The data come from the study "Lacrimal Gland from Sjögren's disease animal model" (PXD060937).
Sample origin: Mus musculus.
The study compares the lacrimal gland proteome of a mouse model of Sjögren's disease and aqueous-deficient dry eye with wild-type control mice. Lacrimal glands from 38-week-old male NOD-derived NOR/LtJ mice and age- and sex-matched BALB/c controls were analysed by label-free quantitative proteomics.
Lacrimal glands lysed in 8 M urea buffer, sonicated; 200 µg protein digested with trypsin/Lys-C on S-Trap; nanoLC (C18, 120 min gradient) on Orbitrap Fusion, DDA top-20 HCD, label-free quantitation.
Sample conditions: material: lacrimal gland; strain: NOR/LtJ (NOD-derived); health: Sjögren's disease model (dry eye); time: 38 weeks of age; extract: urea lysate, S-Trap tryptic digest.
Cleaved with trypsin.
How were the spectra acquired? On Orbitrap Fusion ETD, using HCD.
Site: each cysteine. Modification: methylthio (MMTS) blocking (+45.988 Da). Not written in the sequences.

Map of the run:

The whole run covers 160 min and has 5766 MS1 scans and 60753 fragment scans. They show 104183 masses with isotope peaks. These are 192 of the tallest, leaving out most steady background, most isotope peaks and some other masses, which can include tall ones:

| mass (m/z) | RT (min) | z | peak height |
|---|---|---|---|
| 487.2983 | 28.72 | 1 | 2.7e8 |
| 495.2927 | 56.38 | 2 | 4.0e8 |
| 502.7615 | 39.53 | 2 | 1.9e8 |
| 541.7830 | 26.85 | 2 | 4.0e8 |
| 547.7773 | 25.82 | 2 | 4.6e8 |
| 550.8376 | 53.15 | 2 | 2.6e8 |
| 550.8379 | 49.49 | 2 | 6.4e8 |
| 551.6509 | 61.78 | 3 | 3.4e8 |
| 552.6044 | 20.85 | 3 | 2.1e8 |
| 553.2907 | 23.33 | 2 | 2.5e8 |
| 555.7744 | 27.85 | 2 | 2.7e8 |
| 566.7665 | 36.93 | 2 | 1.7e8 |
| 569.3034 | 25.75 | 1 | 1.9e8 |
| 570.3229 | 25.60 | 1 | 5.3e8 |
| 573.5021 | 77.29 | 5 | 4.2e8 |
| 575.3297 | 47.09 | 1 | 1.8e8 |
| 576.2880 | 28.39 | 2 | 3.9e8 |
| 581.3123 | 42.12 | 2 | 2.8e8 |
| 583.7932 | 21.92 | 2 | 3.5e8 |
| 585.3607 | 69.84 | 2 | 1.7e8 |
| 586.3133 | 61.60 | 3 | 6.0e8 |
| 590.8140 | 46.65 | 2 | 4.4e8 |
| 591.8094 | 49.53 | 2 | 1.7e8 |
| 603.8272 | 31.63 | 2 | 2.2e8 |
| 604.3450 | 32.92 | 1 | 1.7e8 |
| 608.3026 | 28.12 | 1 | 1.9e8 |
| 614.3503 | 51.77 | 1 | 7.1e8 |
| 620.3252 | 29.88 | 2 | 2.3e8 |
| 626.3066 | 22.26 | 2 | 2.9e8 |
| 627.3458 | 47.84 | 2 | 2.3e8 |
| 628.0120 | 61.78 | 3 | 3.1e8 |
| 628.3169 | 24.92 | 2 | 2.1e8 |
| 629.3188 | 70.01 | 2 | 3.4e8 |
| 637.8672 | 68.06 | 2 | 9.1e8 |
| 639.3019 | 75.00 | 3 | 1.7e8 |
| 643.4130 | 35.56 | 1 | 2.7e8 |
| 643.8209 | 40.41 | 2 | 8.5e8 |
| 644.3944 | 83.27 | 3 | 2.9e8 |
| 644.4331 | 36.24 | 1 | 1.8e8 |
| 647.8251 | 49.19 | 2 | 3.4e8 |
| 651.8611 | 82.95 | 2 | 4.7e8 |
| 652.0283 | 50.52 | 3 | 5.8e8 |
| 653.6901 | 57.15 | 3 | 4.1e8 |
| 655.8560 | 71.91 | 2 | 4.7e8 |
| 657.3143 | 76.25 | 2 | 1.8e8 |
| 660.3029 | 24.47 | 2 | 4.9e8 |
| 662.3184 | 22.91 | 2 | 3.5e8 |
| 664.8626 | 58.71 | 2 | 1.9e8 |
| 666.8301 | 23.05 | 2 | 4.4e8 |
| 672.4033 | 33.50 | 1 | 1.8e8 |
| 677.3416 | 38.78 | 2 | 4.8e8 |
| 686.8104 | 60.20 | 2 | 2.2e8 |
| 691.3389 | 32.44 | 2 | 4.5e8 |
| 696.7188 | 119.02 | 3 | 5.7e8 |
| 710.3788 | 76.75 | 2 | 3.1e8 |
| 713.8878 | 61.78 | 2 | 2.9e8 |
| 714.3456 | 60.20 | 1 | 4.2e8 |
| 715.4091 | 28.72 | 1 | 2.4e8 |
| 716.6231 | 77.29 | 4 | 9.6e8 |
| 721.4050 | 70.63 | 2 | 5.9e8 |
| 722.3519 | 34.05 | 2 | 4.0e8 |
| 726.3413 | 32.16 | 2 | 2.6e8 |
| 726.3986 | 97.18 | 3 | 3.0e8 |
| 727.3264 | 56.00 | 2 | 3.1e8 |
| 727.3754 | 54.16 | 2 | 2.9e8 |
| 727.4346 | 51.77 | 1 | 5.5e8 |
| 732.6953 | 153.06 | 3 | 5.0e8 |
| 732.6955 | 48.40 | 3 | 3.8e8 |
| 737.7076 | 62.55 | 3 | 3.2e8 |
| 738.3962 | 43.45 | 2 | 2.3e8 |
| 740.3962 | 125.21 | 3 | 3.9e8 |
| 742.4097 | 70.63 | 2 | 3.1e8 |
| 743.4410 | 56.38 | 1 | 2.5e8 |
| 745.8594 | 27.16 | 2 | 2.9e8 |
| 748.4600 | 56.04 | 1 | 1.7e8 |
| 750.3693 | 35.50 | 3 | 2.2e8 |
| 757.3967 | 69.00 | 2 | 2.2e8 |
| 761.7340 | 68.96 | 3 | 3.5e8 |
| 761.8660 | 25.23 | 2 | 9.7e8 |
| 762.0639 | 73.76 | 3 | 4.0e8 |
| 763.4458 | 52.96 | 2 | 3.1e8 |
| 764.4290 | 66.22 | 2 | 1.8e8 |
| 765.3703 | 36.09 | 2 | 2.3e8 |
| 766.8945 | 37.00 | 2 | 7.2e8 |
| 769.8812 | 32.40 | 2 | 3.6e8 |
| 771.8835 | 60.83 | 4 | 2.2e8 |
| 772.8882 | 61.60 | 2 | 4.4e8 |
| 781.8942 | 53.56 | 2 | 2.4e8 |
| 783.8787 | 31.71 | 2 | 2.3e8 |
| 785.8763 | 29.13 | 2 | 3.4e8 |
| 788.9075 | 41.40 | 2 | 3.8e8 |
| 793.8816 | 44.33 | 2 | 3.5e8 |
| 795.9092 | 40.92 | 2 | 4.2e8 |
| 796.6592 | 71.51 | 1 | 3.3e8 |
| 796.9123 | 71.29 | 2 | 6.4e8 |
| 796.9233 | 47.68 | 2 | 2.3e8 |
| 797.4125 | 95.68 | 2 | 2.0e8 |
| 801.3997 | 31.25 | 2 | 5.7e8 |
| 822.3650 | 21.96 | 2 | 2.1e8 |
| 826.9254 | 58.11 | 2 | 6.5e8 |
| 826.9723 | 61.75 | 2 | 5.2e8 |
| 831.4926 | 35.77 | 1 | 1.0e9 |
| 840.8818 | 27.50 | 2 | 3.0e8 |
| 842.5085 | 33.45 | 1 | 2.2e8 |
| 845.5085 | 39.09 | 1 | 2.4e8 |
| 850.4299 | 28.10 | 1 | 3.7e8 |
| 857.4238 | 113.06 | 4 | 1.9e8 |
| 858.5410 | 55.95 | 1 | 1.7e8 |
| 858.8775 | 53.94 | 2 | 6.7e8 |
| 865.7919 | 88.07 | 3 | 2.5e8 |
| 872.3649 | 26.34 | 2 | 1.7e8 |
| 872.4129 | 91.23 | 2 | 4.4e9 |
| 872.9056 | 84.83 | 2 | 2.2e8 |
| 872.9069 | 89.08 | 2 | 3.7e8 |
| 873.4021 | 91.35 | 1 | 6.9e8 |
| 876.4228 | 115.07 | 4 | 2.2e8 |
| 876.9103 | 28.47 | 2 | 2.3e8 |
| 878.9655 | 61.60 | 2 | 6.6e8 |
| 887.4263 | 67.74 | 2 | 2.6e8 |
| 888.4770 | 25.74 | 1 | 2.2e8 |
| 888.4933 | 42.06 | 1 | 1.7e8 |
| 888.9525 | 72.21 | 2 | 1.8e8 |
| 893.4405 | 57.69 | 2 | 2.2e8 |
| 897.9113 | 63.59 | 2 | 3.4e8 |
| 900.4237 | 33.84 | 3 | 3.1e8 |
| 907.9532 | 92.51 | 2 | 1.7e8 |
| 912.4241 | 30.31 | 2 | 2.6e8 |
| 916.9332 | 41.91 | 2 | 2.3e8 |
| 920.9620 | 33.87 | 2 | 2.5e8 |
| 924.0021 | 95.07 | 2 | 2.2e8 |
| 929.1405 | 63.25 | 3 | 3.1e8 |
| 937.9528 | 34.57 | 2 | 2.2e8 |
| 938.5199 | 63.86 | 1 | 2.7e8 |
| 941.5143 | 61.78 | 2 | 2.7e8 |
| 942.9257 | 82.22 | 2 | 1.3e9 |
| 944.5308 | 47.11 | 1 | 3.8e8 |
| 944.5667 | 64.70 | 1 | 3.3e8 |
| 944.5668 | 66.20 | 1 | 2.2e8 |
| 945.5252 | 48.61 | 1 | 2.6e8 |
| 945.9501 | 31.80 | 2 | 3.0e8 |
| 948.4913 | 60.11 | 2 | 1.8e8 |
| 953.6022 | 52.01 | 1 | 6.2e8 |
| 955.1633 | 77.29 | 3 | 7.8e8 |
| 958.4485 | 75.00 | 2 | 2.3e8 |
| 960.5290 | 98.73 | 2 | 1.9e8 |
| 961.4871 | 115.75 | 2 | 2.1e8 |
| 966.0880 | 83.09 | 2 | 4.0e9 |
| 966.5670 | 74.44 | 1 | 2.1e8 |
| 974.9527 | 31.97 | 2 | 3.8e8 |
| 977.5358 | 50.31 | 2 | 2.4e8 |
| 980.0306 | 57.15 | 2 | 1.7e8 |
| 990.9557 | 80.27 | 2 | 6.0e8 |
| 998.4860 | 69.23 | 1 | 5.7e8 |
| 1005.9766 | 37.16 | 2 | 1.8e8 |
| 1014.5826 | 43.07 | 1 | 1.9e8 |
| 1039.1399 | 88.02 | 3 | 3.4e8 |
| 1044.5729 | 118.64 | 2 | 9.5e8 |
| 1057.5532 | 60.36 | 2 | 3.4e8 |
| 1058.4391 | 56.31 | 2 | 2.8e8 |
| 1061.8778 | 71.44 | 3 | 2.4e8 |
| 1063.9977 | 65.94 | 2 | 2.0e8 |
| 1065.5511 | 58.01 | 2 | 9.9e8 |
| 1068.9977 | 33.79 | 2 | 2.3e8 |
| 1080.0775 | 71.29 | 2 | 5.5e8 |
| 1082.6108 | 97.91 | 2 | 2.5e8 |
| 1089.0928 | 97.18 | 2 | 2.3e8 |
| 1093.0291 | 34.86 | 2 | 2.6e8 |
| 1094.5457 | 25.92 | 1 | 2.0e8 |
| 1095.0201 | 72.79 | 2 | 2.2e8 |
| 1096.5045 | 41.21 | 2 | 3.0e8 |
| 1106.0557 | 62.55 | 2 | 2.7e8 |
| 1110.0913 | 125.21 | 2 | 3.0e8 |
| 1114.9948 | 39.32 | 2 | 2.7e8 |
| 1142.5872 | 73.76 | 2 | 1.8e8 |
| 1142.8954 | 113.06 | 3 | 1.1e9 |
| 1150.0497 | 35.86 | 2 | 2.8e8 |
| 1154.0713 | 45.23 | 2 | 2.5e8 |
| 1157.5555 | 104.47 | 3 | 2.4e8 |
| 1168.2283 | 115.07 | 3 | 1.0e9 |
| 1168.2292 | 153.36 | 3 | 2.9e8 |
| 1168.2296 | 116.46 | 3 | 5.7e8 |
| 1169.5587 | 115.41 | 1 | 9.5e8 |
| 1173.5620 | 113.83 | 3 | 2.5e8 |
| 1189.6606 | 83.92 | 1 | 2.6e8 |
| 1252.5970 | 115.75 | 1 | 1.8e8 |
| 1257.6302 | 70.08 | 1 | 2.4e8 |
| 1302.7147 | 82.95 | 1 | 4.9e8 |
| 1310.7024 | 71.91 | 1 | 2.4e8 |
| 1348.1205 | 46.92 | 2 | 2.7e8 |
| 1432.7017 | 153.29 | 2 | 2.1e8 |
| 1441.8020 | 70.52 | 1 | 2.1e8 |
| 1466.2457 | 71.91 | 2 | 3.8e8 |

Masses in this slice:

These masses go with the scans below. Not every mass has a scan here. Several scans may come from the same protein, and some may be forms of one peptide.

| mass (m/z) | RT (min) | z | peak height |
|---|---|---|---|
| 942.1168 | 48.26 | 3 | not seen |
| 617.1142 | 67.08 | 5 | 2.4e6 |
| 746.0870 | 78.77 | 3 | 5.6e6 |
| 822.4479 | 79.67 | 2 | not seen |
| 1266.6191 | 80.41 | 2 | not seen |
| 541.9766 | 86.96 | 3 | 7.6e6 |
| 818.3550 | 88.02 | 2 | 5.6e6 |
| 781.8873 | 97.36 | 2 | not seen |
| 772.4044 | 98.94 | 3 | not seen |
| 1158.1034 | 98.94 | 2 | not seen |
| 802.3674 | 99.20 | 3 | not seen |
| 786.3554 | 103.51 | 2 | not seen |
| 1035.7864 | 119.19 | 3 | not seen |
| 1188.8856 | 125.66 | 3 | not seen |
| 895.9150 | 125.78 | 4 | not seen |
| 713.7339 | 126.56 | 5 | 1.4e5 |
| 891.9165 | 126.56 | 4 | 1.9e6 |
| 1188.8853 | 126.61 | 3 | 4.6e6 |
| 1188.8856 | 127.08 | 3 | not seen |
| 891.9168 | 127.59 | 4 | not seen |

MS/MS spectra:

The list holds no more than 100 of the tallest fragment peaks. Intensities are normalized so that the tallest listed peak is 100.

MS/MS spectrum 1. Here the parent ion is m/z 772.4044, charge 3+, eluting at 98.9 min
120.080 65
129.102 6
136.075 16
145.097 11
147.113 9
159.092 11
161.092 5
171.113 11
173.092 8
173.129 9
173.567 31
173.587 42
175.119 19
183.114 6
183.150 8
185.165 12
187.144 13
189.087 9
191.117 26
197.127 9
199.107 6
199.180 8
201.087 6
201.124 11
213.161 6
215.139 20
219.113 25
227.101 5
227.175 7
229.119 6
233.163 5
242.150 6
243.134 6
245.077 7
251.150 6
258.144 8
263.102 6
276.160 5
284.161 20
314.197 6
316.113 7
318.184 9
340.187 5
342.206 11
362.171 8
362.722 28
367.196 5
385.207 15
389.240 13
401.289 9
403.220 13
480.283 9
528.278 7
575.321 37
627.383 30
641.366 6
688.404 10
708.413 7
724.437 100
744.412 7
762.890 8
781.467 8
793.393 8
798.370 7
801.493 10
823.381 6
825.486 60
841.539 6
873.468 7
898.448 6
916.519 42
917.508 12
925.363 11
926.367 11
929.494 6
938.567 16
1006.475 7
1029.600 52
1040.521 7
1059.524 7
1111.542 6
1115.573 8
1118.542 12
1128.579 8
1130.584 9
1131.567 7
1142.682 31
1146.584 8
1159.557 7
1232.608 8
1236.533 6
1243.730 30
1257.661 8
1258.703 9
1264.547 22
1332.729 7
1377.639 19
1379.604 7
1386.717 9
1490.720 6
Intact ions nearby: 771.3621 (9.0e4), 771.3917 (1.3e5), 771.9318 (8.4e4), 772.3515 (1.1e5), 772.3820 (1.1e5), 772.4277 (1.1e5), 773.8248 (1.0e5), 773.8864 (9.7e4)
Top hit: AFVFDVLHEGCLITPPELLR
Confidence: confident, 99%
Protein: Peroxisomal carnitine O-octanoyltransferase (Crot, Q9DC50)
Annotated peaks: F immonium 120.080, y1 175.119, a2 191.117, b2 219.113, y5²⁺ 314.197, b3 318.184, int. PEL 340.187, int. VFD 362.171, y6²⁺ 362.722, y3 401.289, y5 627.383, y6 724.437, y7 825.486, b8 929.494, y8 938.567, b9-H2O 1040.521, b10 1115.573, y11 1257.661, b11 1264.547, b12 1377.639, y12 1386.717, b13 1490.720

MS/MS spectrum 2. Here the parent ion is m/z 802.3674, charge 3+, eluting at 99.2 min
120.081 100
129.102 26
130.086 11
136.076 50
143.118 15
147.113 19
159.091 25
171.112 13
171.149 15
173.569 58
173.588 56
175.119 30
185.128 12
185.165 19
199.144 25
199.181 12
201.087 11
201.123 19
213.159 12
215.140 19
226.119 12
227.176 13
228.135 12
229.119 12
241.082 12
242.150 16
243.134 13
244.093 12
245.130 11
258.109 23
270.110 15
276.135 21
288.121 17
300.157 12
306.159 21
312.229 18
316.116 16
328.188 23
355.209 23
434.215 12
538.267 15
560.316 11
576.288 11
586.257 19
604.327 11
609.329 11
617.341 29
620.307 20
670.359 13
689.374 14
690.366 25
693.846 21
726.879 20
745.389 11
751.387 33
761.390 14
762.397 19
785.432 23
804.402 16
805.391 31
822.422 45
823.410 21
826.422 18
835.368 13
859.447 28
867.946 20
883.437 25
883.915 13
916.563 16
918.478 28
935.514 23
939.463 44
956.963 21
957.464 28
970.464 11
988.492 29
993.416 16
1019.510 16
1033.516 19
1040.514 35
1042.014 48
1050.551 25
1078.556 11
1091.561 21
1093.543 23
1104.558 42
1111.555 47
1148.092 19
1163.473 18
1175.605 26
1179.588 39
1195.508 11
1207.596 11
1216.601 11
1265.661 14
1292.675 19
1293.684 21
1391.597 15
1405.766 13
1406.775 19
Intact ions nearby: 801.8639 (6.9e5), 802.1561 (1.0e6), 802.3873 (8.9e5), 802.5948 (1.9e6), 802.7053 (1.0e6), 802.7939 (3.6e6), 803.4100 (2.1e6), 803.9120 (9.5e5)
Top hit: VSCLGVTDDGMAVATGSWDSFLK
Confidence: fairly confident, 90%
Protein: Guanine nucleotide-binding protein G(I)/G(S)/G(T) subunit beta-2 (Gnb2, P62880) (or a close relative)
Annotated peaks: F immonium 120.081, y1-H2O 129.102, y1-NH3 130.086, y1 147.113, W immonium 159.091, y5 609.329, y8 939.463, y19-NH3²⁺ 970.464, b10 993.416, y9 1040.514, y10-H2O 1093.543, y10 1111.555, b12 1195.508

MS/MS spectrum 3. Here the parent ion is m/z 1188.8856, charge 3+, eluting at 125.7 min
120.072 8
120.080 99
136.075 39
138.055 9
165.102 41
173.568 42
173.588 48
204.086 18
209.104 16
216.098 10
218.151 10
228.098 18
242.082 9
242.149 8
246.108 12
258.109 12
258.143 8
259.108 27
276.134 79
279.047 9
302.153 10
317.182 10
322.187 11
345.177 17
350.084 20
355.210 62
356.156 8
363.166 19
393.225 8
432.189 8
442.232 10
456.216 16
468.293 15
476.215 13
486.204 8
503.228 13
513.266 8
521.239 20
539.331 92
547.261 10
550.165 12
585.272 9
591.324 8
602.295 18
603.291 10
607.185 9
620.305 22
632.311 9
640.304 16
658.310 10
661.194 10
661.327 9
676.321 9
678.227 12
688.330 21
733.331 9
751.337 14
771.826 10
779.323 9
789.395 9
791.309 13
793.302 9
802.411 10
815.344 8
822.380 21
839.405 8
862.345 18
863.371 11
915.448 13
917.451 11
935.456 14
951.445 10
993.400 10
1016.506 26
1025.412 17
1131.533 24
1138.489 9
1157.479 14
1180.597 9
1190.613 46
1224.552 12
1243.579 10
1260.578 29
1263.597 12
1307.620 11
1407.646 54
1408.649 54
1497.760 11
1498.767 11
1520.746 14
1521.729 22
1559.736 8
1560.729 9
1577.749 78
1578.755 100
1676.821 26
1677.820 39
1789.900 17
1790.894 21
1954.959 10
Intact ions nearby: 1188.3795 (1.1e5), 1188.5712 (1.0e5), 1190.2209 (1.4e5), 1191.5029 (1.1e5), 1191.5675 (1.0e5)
Top hit: FQSSAVMALQEACEAYLVGLFEDTNLCAIHAK
Confidence: confident, 99%
Protein: Histone H3.1 (H3c1, P68433)
Annotated peaks: F immonium 120.080, Y immonium 136.075, int. HA 209.104, int. QS 216.098, y2 218.151, int. SSA-H2O 228.098, int. LQ 242.149, int. SSA 246.108, int. QE 258.109, int. SAV 258.143, b2-NH3 259.108, b2 276.134, int. CE 279.047, int. AVM 302.153, int. AIH 322.187, int. SSAV 345.177, int. EAC 350.084, y3 355.210, b3 363.166, int. AIHA 393.225, b4-H2O 432.189, int. ALQE 442.232, y4 468.293, b5-H2O 503.228, b5 521.239, y5 539.331, b6-H2O 602.295, b6 620.305, y6 688.330, b7-H2O 733.331, b7 751.337, b8 822.380, y8 915.448, b9-H2O 917.451, b9 935.456, y9 1016.506, y10 1131.533, y11 1260.578, b12 1263.597, y12 1407.646, y12 isotope 1408.649, y13 1520.746, y14-H2O 1559.736, y14-NH3 1560.729, y14 1577.749, y14 isotope 1578.755, y15 1676.821, y15 isotope 1677.820, y16 1789.900, y16 isotope 1790.894

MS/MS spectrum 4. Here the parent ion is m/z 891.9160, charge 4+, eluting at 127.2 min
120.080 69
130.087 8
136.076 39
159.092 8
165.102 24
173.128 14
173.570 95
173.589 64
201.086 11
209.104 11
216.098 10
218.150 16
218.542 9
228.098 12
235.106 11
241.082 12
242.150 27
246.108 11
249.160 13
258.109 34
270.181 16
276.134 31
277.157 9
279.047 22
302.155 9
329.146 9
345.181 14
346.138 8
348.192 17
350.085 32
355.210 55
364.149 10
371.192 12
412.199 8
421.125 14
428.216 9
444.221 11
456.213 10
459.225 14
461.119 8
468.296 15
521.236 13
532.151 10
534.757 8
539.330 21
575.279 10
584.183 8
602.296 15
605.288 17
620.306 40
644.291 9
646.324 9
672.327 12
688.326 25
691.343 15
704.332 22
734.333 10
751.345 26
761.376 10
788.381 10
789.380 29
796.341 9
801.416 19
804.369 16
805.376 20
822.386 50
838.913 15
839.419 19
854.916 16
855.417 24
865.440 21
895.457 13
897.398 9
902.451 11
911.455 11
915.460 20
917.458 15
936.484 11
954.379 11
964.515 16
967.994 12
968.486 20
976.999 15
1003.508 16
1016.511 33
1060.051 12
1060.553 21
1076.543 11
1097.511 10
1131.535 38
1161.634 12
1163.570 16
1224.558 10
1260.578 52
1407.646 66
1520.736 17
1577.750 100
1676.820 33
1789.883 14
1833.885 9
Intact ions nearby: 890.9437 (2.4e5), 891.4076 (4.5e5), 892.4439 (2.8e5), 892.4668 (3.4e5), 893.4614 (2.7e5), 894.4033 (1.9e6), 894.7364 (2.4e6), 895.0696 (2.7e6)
Same neutral mass as scan 3, in a different charge state, but 2 min later. Recurring here: scan 3's y8, y9, y10, y11, y12, y13, y14 and y15.
Top hit: FQSSAVMALQEACEAYLVGLFEDTNLCAIHAK
Confidence: confident, 99%
Protein: Histone H3.1 (H3c1, P68433)
Annotated peaks: F immonium 120.080, y1-NH3 130.087, Y immonium 136.076, int. EA 201.086, int. HA 209.104, int. QS 216.098, y2 218.150, int. SSA-H2O 228.098, int. LQ 242.150, int. SSA 246.108, int. YL-CO 249.160, int. QE 258.109, int. LVG 270.181, b2 276.134, int. YL 277.157, int. CE 279.047, int. AVM 302.155, int. QEA 329.146, int. SSAV 345.181, b3-NH3 346.138, int. AYL 348.192, int. EAC 350.085, y3 355.210, int. EAY 364.149, int. LQE 371.192, int. ACEA 421.125, y4 468.296, b5 521.236, y5 539.330, b6-H2O 602.296, b6 620.306, y6 688.326, y12²⁺ 704.332, b7 751.345, y14²⁺ 789.380, y7 801.416, b8-H2O 804.369, b8 822.386, y15²⁺ 838.913, y15²⁺ isotope 839.419, y16²⁺ 895.457, y8 915.460, b9-H2O 917.458, y17-H2O²⁺ 967.994, y17-NH3²⁺ 968.486, y17²⁺ 976.999, y18-H2O²⁺ 1003.508, y9 1016.511, y10 1131.535, y11 1260.578, y12 1407.646, y13 1520.736, y14 1577.750, y15 1676.820

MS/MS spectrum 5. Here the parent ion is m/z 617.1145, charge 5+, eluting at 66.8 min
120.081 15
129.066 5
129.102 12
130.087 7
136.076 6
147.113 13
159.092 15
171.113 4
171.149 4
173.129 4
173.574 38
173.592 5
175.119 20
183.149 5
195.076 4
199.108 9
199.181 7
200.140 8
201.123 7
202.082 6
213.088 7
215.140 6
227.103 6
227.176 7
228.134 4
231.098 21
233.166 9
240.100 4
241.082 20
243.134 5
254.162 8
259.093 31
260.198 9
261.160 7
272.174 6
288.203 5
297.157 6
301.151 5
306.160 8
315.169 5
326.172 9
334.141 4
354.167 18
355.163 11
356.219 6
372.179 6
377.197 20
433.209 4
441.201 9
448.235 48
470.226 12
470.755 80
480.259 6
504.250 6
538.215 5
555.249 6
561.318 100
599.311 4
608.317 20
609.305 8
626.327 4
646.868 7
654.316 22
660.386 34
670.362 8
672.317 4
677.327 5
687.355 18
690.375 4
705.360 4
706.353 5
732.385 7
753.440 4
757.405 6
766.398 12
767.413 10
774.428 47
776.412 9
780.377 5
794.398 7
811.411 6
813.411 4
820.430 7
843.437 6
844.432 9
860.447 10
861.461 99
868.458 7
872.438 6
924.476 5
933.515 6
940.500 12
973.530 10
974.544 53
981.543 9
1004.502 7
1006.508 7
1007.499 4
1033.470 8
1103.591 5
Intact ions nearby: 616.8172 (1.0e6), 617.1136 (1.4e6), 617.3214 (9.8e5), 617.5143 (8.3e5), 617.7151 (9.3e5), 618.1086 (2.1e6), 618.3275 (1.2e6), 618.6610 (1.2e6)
Top hit: IPEQSVLLLHACAHNPTGVDPRPEQWK
Confidence: tentative, 60%
Protein: Aspartate aminotransferase, mitochondrial (Got2, P05202), if the peptide is right
Annotated peaks: y1-H2O 129.102, y1-NH3 130.087, y1 147.113, W immonium 159.092, a2 183.149, y7²⁺ 470.755, y5 687.355, y12²⁺ 705.360, y6 843.437, y7 940.500

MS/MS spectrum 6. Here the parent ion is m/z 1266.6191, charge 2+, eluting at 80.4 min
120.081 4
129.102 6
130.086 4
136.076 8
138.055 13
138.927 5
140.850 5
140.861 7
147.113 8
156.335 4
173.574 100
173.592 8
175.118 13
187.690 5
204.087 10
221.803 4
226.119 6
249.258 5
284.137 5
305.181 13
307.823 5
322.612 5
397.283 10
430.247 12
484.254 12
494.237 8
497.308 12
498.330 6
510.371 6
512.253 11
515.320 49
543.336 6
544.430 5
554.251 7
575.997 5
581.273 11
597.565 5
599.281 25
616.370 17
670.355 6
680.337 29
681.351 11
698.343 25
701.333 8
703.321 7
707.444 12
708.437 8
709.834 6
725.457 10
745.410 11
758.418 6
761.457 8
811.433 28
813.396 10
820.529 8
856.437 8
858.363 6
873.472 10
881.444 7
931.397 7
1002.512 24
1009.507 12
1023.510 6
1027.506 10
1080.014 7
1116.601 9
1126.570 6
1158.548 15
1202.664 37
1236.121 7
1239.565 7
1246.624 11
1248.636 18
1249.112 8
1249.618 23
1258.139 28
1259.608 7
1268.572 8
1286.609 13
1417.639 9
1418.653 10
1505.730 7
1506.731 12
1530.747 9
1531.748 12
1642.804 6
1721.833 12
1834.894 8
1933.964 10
Top hit: SSISHSVLSEMQMIEQETPLSAK
Confidence: confident, 99%
Protein: ADP-ribosylation factor GTPase-activating protein 2 (Arfgap2, Q99K28)
Annotated peaks: y1-H2O 129.102, y1-NH3 130.086, y1 147.113, y3 305.181, a5 484.254, b5-H2O 494.237, y5-H2O 497.308, b5 512.253, y5 515.320, b6-H2O 581.273, b6 599.281, y6 616.370, a7 670.355, b7-H2O 680.337, b7 698.343, y7 745.410, b8 811.433, y8-NH3 856.437, y8 873.472, y9 1002.512, b10-H2O 1009.507, b10 1027.506, b11 1158.548, y11 1246.624, b12 1286.609, b13 1417.639, b13 isotope 1418.653, y13 1505.730, y13 isotope 1506.731, b14 1530.747, b14 isotope 1531.748, y15 1721.833, y16 1834.894, y17 1933.964

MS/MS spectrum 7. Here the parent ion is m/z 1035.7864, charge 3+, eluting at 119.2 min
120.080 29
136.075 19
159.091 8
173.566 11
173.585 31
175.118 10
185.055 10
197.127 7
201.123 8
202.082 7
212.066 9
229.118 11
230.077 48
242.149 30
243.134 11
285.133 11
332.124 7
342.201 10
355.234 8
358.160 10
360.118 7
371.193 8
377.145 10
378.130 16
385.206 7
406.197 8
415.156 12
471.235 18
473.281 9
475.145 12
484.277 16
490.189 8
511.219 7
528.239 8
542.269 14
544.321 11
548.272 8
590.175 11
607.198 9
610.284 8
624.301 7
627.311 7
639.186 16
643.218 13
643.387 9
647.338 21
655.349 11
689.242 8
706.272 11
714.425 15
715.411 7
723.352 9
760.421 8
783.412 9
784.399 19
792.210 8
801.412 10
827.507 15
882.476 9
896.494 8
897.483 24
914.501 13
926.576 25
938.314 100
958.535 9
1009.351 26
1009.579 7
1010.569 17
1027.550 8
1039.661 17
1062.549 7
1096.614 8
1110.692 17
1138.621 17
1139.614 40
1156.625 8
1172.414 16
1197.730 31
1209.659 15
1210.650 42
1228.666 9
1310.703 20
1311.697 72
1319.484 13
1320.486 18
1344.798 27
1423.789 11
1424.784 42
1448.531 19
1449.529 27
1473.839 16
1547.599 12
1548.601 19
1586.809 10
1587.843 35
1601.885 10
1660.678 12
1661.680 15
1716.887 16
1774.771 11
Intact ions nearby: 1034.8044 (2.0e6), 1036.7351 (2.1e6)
Top hit: DNFDDVVNNADIILVEFYAP[Oxidation]WCGHCK
Confidence: doubtful, 35%
Protein: Protein disulfide-isomerase A4 (Pdia4, P08003), if the peptide is right
Annotated peaks: F immonium 120.080, Y immonium 136.075, W immonium 159.091, a2 202.082, b2-H2O 212.066, b2 230.077, int. DII 342.201, b3-NH3 360.118, b3 377.145, int. FDD 378.130, y3-H2O 415.156, b4-NH3 475.145, y4 490.189, int. EFYA 511.219, b5-NH3 590.175, b5 607.198, y5 639.186, b6-NH3 689.242, b6 706.272, int. P[Oxidation]WCGHC 792.210, y7 938.314, y8 1009.351, y9 1172.414, y10 1319.484, y10 isotope 1320.486, y11 1448.531, y11 isotope 1449.529, y12 1547.599, y12 isotope 1548.601, y13 1660.678, y13 isotope 1661.680

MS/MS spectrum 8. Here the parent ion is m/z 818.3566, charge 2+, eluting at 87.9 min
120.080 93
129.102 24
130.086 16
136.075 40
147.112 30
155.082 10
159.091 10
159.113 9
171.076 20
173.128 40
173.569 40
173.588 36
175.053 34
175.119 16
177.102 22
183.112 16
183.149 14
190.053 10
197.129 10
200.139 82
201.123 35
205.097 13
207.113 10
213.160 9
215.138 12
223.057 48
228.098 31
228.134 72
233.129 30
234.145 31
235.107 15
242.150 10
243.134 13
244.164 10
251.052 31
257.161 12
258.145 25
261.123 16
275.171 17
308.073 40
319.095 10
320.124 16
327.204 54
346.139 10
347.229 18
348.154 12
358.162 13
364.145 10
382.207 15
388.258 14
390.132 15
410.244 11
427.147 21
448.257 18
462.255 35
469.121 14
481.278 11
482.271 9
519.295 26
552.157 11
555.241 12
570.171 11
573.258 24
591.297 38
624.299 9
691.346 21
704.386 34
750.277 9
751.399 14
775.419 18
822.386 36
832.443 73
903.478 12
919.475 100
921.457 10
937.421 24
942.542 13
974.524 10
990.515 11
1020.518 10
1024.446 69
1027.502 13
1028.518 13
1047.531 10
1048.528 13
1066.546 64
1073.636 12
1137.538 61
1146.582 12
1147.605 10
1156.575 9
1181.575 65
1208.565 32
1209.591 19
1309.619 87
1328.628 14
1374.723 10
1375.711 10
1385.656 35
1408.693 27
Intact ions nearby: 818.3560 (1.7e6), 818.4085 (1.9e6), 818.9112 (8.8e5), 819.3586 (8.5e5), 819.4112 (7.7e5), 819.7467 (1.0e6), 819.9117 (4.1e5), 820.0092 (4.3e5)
Top hit: TCGFDFSGALEDISK
Confidence: confident, 99%
Protein: Aspartate aminotransferase, mitochondrial (Got2, P05202)
Annotated peaks: F immonium 120.080, y1-H2O 129.102, y1-NH3 130.086, y1 147.112, a2 223.057, y2 234.145, int. GAL 242.150, b2 251.052, b3 308.073, int. GFD 320.124, y3 347.229, int. LED 358.162, y4 462.255, int. CGFD 469.121, b5-H2O 552.157, b5 570.171, y5 591.297, y6 704.386, y7 775.419, y8 832.443, y9 919.475, y10-H2O 1048.528, y10 1066.546, y11 1181.575, y12 1328.628, y13 1385.656
Further peaks fit a co-eluting peptide: NLVTALSDMGDMLQK, 2+, precursor 818.41. Ions: b2 228.134, y2 275.171, b3 327.204, y3 388.258, y4 519.295, y6 691.346, y7 822.386, y9 1024.446, y11 1208.565, y12 1309.619

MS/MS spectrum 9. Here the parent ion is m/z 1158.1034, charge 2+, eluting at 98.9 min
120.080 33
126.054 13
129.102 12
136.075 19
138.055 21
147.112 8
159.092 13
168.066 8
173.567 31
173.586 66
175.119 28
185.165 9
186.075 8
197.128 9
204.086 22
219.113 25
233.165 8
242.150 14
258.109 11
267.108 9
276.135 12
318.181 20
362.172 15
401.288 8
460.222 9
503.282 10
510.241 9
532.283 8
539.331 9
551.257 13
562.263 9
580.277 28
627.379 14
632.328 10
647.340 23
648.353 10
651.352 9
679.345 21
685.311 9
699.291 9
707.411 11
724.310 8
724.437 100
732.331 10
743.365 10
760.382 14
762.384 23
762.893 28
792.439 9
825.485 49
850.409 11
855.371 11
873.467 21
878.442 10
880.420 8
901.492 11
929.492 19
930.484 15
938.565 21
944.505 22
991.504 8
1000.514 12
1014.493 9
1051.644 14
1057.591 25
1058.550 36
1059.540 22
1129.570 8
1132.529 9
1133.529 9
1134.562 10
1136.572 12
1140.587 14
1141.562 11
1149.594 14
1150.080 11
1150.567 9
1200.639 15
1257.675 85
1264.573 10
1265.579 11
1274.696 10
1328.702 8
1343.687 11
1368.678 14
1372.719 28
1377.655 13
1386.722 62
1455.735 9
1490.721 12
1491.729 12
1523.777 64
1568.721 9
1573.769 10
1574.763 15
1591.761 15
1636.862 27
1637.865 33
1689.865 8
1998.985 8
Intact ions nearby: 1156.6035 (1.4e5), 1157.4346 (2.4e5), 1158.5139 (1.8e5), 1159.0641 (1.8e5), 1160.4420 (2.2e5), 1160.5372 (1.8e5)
The same neutral mass as scan 1, in a different charge state and at about the same time. Recurring here: scan 1's y1, y3, y5, y6, y7, y8, y11 and y12.
Top hit: AFVFDVLHEGCLITPPELLR
Confidence: confident, 99%
Protein: Peroxisomal carnitine O-octanoyltransferase (Crot, Q9DC50)
Annotated peaks: F immonium 120.080, y1 175.119, b2 219.113, int. HE 267.108, b3 318.181, int. VFD 362.172, y3 401.288, b5-H2O 562.263, b5 580.277, y5 627.379, a6 651.352, b6 679.345, y6-NH3 707.411, y6 724.437, y13²⁺ 762.384, b7 792.439, y7 825.485, a8 901.492, b8 929.492, y8 938.565, b18²⁺ 1014.493, y9 1051.644, b9 1058.550, precursor-NH3²⁺ 1149.594, y10 1200.639, y11 1257.675, b11 1264.573, b11 isotope 1265.579, y12-H2O 1368.678, b12 1377.655, y12 1386.722, b13 1490.721, b13 isotope 1491.729, y13 1523.777, b14-H2O 1573.769, b14-H2O isotope 1574.763, b14 1591.761, y14 1636.862, y14 isotope 1637.865

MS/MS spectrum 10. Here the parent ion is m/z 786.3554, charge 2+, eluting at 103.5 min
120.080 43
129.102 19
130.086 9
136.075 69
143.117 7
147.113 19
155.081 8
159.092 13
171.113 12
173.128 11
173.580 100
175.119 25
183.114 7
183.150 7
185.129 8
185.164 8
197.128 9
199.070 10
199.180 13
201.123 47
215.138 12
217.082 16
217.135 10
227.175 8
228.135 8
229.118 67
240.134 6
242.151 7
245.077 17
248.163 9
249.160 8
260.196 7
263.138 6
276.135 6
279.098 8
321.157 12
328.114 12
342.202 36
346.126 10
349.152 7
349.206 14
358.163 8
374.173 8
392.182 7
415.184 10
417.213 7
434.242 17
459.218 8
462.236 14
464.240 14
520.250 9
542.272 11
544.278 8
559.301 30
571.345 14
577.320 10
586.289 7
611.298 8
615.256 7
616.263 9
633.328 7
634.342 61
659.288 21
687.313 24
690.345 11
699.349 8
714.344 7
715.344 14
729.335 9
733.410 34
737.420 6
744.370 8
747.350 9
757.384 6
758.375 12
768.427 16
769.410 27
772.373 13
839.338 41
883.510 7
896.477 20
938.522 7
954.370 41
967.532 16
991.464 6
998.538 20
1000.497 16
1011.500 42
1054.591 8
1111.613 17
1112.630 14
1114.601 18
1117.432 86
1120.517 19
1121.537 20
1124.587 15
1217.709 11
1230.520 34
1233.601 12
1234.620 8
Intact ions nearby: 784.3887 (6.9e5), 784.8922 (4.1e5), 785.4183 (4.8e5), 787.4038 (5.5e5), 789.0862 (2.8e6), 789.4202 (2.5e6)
Top hit: DLLLYDCMPWTR
Confidence: confident, 99%
Protein: Beta-2-syntrophin (Sntb2, Q61235)
Annotated peaks: Y immonium 136.075, W immonium 159.092, y1 175.119, a2 201.123, b2 229.118, b3 342.202, int. LYD 392.182, int. MPW 415.184, y4-NH3 542.272, y4 559.301, y5 690.345, y6 839.338, y7 954.370, y8 1117.432, y9 1230.520

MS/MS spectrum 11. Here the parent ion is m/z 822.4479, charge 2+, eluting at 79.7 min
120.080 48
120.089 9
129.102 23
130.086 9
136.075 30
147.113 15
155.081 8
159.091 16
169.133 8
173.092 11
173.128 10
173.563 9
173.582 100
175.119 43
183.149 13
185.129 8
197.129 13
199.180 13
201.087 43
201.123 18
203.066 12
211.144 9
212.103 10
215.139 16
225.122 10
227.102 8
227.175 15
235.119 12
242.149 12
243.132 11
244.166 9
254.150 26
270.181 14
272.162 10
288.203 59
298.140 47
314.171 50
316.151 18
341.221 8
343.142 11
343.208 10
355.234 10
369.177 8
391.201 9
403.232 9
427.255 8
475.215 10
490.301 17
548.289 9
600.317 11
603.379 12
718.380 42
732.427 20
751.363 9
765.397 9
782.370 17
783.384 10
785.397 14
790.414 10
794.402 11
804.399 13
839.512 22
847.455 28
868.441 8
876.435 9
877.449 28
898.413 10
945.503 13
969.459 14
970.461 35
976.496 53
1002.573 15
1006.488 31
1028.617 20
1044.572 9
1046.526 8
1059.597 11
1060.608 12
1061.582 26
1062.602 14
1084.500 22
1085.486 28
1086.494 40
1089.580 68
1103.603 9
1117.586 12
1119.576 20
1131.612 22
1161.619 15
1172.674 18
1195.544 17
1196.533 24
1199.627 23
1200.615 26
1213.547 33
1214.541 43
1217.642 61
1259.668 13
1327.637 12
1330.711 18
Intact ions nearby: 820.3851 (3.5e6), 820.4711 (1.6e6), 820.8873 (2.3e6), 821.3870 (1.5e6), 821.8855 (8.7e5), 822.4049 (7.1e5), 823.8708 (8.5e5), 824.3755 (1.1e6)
Top hit: AELIQLEDEITTLR
Confidence: confident, 99%
Protein: Tumor protein D53 (Tpd52l1, O54818)
Annotated peaks: a2 173.092, y1 175.119, b2 201.087, y2 288.203, b3 314.171, int. LIQ 355.234, b4 427.255, y4 490.301, y10-H2O²⁺ 600.317, y5 603.379, y6 732.427, y7 847.455, y8 976.496, y9 1089.580, y10-H2O 1199.627, y10-NH3 1200.615, y10 1217.642, y11 1330.711

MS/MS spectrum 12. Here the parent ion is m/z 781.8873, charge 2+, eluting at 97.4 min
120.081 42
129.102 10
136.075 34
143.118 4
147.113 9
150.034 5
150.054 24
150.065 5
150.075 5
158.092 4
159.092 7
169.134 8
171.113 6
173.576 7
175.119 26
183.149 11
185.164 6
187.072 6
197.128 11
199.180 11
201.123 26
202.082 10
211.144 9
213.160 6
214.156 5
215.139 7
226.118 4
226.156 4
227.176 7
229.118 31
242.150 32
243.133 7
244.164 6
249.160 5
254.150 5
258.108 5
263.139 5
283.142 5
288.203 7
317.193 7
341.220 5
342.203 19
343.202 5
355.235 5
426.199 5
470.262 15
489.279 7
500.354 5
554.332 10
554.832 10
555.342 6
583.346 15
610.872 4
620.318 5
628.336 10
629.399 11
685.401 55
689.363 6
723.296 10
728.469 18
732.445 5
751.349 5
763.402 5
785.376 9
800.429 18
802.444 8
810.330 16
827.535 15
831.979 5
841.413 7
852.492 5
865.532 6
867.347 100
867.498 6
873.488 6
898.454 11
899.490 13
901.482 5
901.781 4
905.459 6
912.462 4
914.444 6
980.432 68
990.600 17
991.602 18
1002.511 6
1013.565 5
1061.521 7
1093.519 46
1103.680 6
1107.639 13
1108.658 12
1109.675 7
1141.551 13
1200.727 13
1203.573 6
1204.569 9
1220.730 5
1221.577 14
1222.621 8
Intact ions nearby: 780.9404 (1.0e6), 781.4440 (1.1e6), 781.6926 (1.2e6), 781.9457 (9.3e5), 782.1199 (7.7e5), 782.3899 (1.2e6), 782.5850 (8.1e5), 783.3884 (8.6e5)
Top hit: DLLQLLGSCQEAAR
Confidence: confident, 99%
Protein: UMP-CMP kinase 2, mitochondrial (Cmpk2, Q3U5Q7)
Annotated peaks: y1-NH3 158.092, y1 175.119, a2 201.123, b2 229.118, y3 317.193, b3 342.203, int. LLQ 355.235, b4 470.262, b5 583.346, y6 723.296, y7 810.330, y8 867.347, y9 980.432, y10 1093.519, y11-H2O 1203.573, y11 1221.577

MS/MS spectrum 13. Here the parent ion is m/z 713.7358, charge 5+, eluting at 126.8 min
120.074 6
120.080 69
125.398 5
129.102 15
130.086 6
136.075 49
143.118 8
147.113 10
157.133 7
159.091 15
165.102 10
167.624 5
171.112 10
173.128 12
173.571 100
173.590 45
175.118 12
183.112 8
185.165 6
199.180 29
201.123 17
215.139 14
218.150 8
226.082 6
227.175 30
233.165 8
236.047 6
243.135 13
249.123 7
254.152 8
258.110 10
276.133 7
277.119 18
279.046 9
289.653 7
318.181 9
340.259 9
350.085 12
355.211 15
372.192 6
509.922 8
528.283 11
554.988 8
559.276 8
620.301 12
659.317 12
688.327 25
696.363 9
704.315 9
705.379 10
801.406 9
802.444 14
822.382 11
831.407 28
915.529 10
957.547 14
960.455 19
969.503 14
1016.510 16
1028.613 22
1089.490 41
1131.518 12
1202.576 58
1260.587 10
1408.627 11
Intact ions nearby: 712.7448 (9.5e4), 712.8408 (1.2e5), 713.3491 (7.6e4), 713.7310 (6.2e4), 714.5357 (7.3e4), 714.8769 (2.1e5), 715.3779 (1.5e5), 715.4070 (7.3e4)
The same neutral mass as scan 3, at another charge. Recurring here: that scan's b6, b8, y2, y3, y6, y9, y10 and y11.
Top hit: FQSSAVMALQEACEAYLVGLFEDTNLCAIHAK
Confidence: fairly confident, 90%
Protein: Histone H3.1 (H3c1, P68433)
Annotated peaks: F immonium 120.080, y1-H2O 129.102, y1-NH3 130.086, Y immonium 136.075, y1 147.113, y2-NH3 201.123, y2 218.150, b2 276.133, int. GLF 318.181, int. EAC 350.085, y3 355.211, b6 620.301, y6 688.327, y12²⁺ 704.315, y7 801.406, b8 822.382, y9 1016.510, y10 1131.518, y11 1260.587

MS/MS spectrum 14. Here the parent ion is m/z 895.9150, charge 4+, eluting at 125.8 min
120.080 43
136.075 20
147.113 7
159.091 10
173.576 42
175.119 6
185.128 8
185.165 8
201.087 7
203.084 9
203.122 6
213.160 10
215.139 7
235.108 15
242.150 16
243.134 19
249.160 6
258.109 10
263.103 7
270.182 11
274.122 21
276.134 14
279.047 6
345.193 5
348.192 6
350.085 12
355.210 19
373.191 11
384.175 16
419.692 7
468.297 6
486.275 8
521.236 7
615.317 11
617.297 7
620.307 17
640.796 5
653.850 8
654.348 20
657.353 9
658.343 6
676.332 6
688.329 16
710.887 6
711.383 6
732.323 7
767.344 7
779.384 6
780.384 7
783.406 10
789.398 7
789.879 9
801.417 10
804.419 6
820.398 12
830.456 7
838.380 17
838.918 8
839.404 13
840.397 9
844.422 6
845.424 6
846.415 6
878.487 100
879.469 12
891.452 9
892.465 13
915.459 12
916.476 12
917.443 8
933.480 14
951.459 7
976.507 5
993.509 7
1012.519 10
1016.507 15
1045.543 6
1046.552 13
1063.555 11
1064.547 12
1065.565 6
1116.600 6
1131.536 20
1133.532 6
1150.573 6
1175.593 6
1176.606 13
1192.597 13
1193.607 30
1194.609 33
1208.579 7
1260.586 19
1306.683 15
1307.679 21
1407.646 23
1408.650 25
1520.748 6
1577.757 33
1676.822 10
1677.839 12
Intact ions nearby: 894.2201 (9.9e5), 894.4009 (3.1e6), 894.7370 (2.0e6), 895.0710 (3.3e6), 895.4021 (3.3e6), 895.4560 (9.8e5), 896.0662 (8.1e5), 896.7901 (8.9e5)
Against scan 13, this peptide measures about 15.99 Da heavier. Shared peaks include that scan's b6, y1, y3, y6, y7, y9, y10 and y11. Shifted by that mass: scan 13's b8 to 838.380.
Top hit: FQSSAVM[Oxidation]ALQEACEAYLVGLFEDTNLCAIHAK
Confidence: confident, 99%
Protein: Histone H3.1 (H3c1, P68433)
Annotated peaks: F immonium 120.080, Y immonium 136.075, y1 147.113, int. LVG 270.182, b2 276.134, int. AYL 348.192, int. EAC 350.085, y3 355.210, y4 468.297, b5 521.236, b6 620.307, y6 688.329, b7 767.344, y14-H2O²⁺ 780.384, y7 801.417, b8 838.380, y15²⁺ 838.918, y8 915.459, b9 951.459, y18²⁺ 1012.519, y9 1016.507, y10 1131.536, b11 1208.579, y11 1260.586, y12 1407.646, y12 isotope 1408.650, y13 1520.748, y14 1577.757, y15 1676.822, y15 isotope 1677.839

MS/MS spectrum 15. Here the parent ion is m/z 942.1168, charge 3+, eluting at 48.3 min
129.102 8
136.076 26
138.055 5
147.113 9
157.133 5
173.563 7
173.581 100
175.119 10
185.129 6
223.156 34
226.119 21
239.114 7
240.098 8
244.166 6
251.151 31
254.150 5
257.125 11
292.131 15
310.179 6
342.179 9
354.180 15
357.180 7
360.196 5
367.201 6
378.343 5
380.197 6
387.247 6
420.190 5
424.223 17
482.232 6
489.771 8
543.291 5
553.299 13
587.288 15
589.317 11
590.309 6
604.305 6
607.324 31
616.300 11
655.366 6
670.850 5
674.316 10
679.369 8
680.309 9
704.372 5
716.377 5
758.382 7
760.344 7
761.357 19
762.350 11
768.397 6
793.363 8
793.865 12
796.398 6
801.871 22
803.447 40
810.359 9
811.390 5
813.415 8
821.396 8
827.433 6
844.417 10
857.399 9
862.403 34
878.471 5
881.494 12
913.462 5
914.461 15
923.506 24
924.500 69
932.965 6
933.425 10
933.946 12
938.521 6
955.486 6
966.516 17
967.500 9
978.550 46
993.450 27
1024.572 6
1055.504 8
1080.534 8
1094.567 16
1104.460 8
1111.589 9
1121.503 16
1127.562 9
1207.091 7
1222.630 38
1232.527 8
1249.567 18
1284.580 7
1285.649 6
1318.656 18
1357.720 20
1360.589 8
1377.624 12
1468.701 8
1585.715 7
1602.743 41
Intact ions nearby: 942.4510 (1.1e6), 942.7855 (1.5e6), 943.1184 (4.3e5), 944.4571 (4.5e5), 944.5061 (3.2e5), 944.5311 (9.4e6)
Top hit: HIPTSAPVYQQPQQQQMTSSYGGYK
Confidence: confident, 99%
Protein: LIM and SH3 domain protein 1 (Lasp1, Q61792)
Annotated peaks: y1-H2O 129.102, Y immonium 136.076, y1 147.113, a2 223.156, int. QP 226.119, b2 251.151, int. QQ 257.125, int. YQ 292.131, y2 310.179, int. QQP 354.180, int. PTSA 357.180, int. PVY 360.196, y3 367.201, int. YQQ 420.190, y4 424.223, int. PTSAPV 553.299, y5 587.288, b6-H2O 589.317, b6 607.324, y6 674.316, y12-H2O²⁺ 680.309, b7 704.372, y7 761.357, y14-NH3²⁺ 793.363, y14-NH3²⁺ isotope 793.865, y14²⁺ 801.871, b8 803.447, y15-NH3²⁺ 857.399, y8 862.403, a9 938.521, b9 966.516, y9 993.450, b10 1094.567, y10-NH3 1104.460, y10 1121.503, b11 1222.630, y11-NH3 1232.527, y11 1249.567, y12-NH3 1360.589, y12 1377.624, y14-NH3 1585.715, y14 1602.743

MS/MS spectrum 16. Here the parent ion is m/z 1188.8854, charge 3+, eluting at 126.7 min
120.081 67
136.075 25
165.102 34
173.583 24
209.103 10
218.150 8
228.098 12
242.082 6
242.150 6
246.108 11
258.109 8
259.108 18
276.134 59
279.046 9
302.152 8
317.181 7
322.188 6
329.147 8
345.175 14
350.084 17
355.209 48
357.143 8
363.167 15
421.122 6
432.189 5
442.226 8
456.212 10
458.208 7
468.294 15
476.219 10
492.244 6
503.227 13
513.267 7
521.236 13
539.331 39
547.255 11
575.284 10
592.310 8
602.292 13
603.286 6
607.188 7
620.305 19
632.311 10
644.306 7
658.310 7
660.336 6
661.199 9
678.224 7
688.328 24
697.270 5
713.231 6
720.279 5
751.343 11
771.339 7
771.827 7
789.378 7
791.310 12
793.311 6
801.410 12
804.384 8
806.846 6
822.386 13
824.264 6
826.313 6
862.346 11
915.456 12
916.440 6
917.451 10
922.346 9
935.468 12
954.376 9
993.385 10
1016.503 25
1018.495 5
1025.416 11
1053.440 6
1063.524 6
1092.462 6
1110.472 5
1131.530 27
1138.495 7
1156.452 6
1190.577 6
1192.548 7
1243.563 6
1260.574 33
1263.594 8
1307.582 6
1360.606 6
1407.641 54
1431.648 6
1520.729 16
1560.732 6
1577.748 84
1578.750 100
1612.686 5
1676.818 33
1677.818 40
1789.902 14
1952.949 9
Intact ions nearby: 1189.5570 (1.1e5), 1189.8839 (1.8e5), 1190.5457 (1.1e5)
The same neutral mass as scan 4, at another charge and at about the same time. Shared peaks include scan 4's y9, y10, y11, y12, y13, y14, y14²⁺ and y15.
Top hit: FQSSAVMALQEACEAYLVGLFEDTNLCAIHAK
Confidence: confident, 99%
Protein: Histone H3.1 (H3c1, P68433)
Annotated peaks: F immonium 120.081, Y immonium 136.075, int. HA 209.103, y2 218.150, int. SSA-H2O 228.098, int. LQ 242.150, int. SSA 246.108, int. QE 258.109, b2-NH3 259.108, b2 276.134, int. CE 279.046, int. AVM 302.152, int. AIH 322.188, int. QEA 329.147, int. SSAV 345.175, int. EAC 350.084, y3 355.209, b3 363.167, int. ACEA 421.122, b4-H2O 432.189, y4 468.294, b5-H2O 503.227, b5 521.236, y5 539.331, a6 592.310, b6-H2O 602.292, b6 620.305, y6 688.328, b7 751.343, y14²⁺ 789.378, y7 801.410, b8 822.386, y8 915.456, b9-H2O 917.451, b9 935.468, y9 1016.503, b10 1063.524, y10 1131.530, y11 1260.574, b12 1263.594, y12 1407.641, y13 1520.729, y14-NH3 1560.732, y14 1577.748, y14 isotope 1578.750, b15 1612.686, y15 1676.818, y15 isotope 1677.818, y16 1789.902, y17 1952.949

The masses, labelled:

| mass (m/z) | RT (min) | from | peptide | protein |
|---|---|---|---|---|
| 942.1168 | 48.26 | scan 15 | HIPTSAPVYQQPQQQQMTSSYGGYK | Lasp1 |
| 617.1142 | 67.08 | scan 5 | IPEQSVLLLHACAHNPTGVDPRPEQWK (uncertain) | Got2, if the peptide is right |
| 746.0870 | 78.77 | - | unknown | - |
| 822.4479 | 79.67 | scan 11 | AELIQLEDEITTLR | Tpd52l1 |
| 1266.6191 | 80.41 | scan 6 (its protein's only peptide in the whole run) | SSISHSVLSEMQMIEQETPLSAK | Arfgap2 (rests on one peptide) |
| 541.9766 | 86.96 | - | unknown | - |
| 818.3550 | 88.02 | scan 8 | TCGFDFSGALEDISK | Got2 |
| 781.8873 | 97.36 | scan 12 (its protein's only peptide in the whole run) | DLLQLLGSCQEAAR | Cmpk2 (rests on one peptide) |
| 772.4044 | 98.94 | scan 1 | AFVFDVLHEGCLITPPELLR | Crot |
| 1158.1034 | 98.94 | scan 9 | AFVFDVLHEGCLITPPELLR | Crot |
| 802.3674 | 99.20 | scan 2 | VSCLGVTDDGMAVATGSWDSFLK | Gnb2 (or a close relative) |
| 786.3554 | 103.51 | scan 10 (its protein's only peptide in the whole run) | DLLLYDCMPWTR | Sntb2 (rests on one peptide) |
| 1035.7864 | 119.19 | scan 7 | DNFDDVVNNADIILVEFYAP[Oxidation]WCGHCK (only a guess) | Pdia4, if the peptide is right |
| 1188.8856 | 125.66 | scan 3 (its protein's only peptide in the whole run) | FQSSAVMALQEACEAYLVGLFEDTNLCAIHAK | H3c1 (rests on one peptide) |
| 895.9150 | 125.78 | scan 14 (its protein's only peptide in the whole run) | FQSSAVM[Oxidation]ALQEACEAYLVGLFEDTNLCAIHAK | H3c1 (rests on one peptide) |
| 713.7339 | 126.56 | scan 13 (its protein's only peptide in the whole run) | FQSSAVMALQEACEAYLVGLFEDTNLCAIHAK | H3c1 (rests on one peptide) |
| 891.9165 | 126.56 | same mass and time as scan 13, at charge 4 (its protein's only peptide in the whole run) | FQSSAVMALQEACEAYLVGLFEDTNLCAIHAK | H3c1 (rests on one peptide) |
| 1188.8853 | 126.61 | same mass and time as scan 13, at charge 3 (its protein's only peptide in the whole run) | FQSSAVMALQEACEAYLVGLFEDTNLCAIHAK | H3c1 (rests on one peptide) |
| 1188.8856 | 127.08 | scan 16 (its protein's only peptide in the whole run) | FQSSAVMALQEACEAYLVGLFEDTNLCAIHAK | H3c1 (rests on one peptide) |
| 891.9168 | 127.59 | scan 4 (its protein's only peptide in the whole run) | FQSSAVMALQEACEAYLVGLFEDTNLCAIHAK | H3c1 (rests on one peptide) |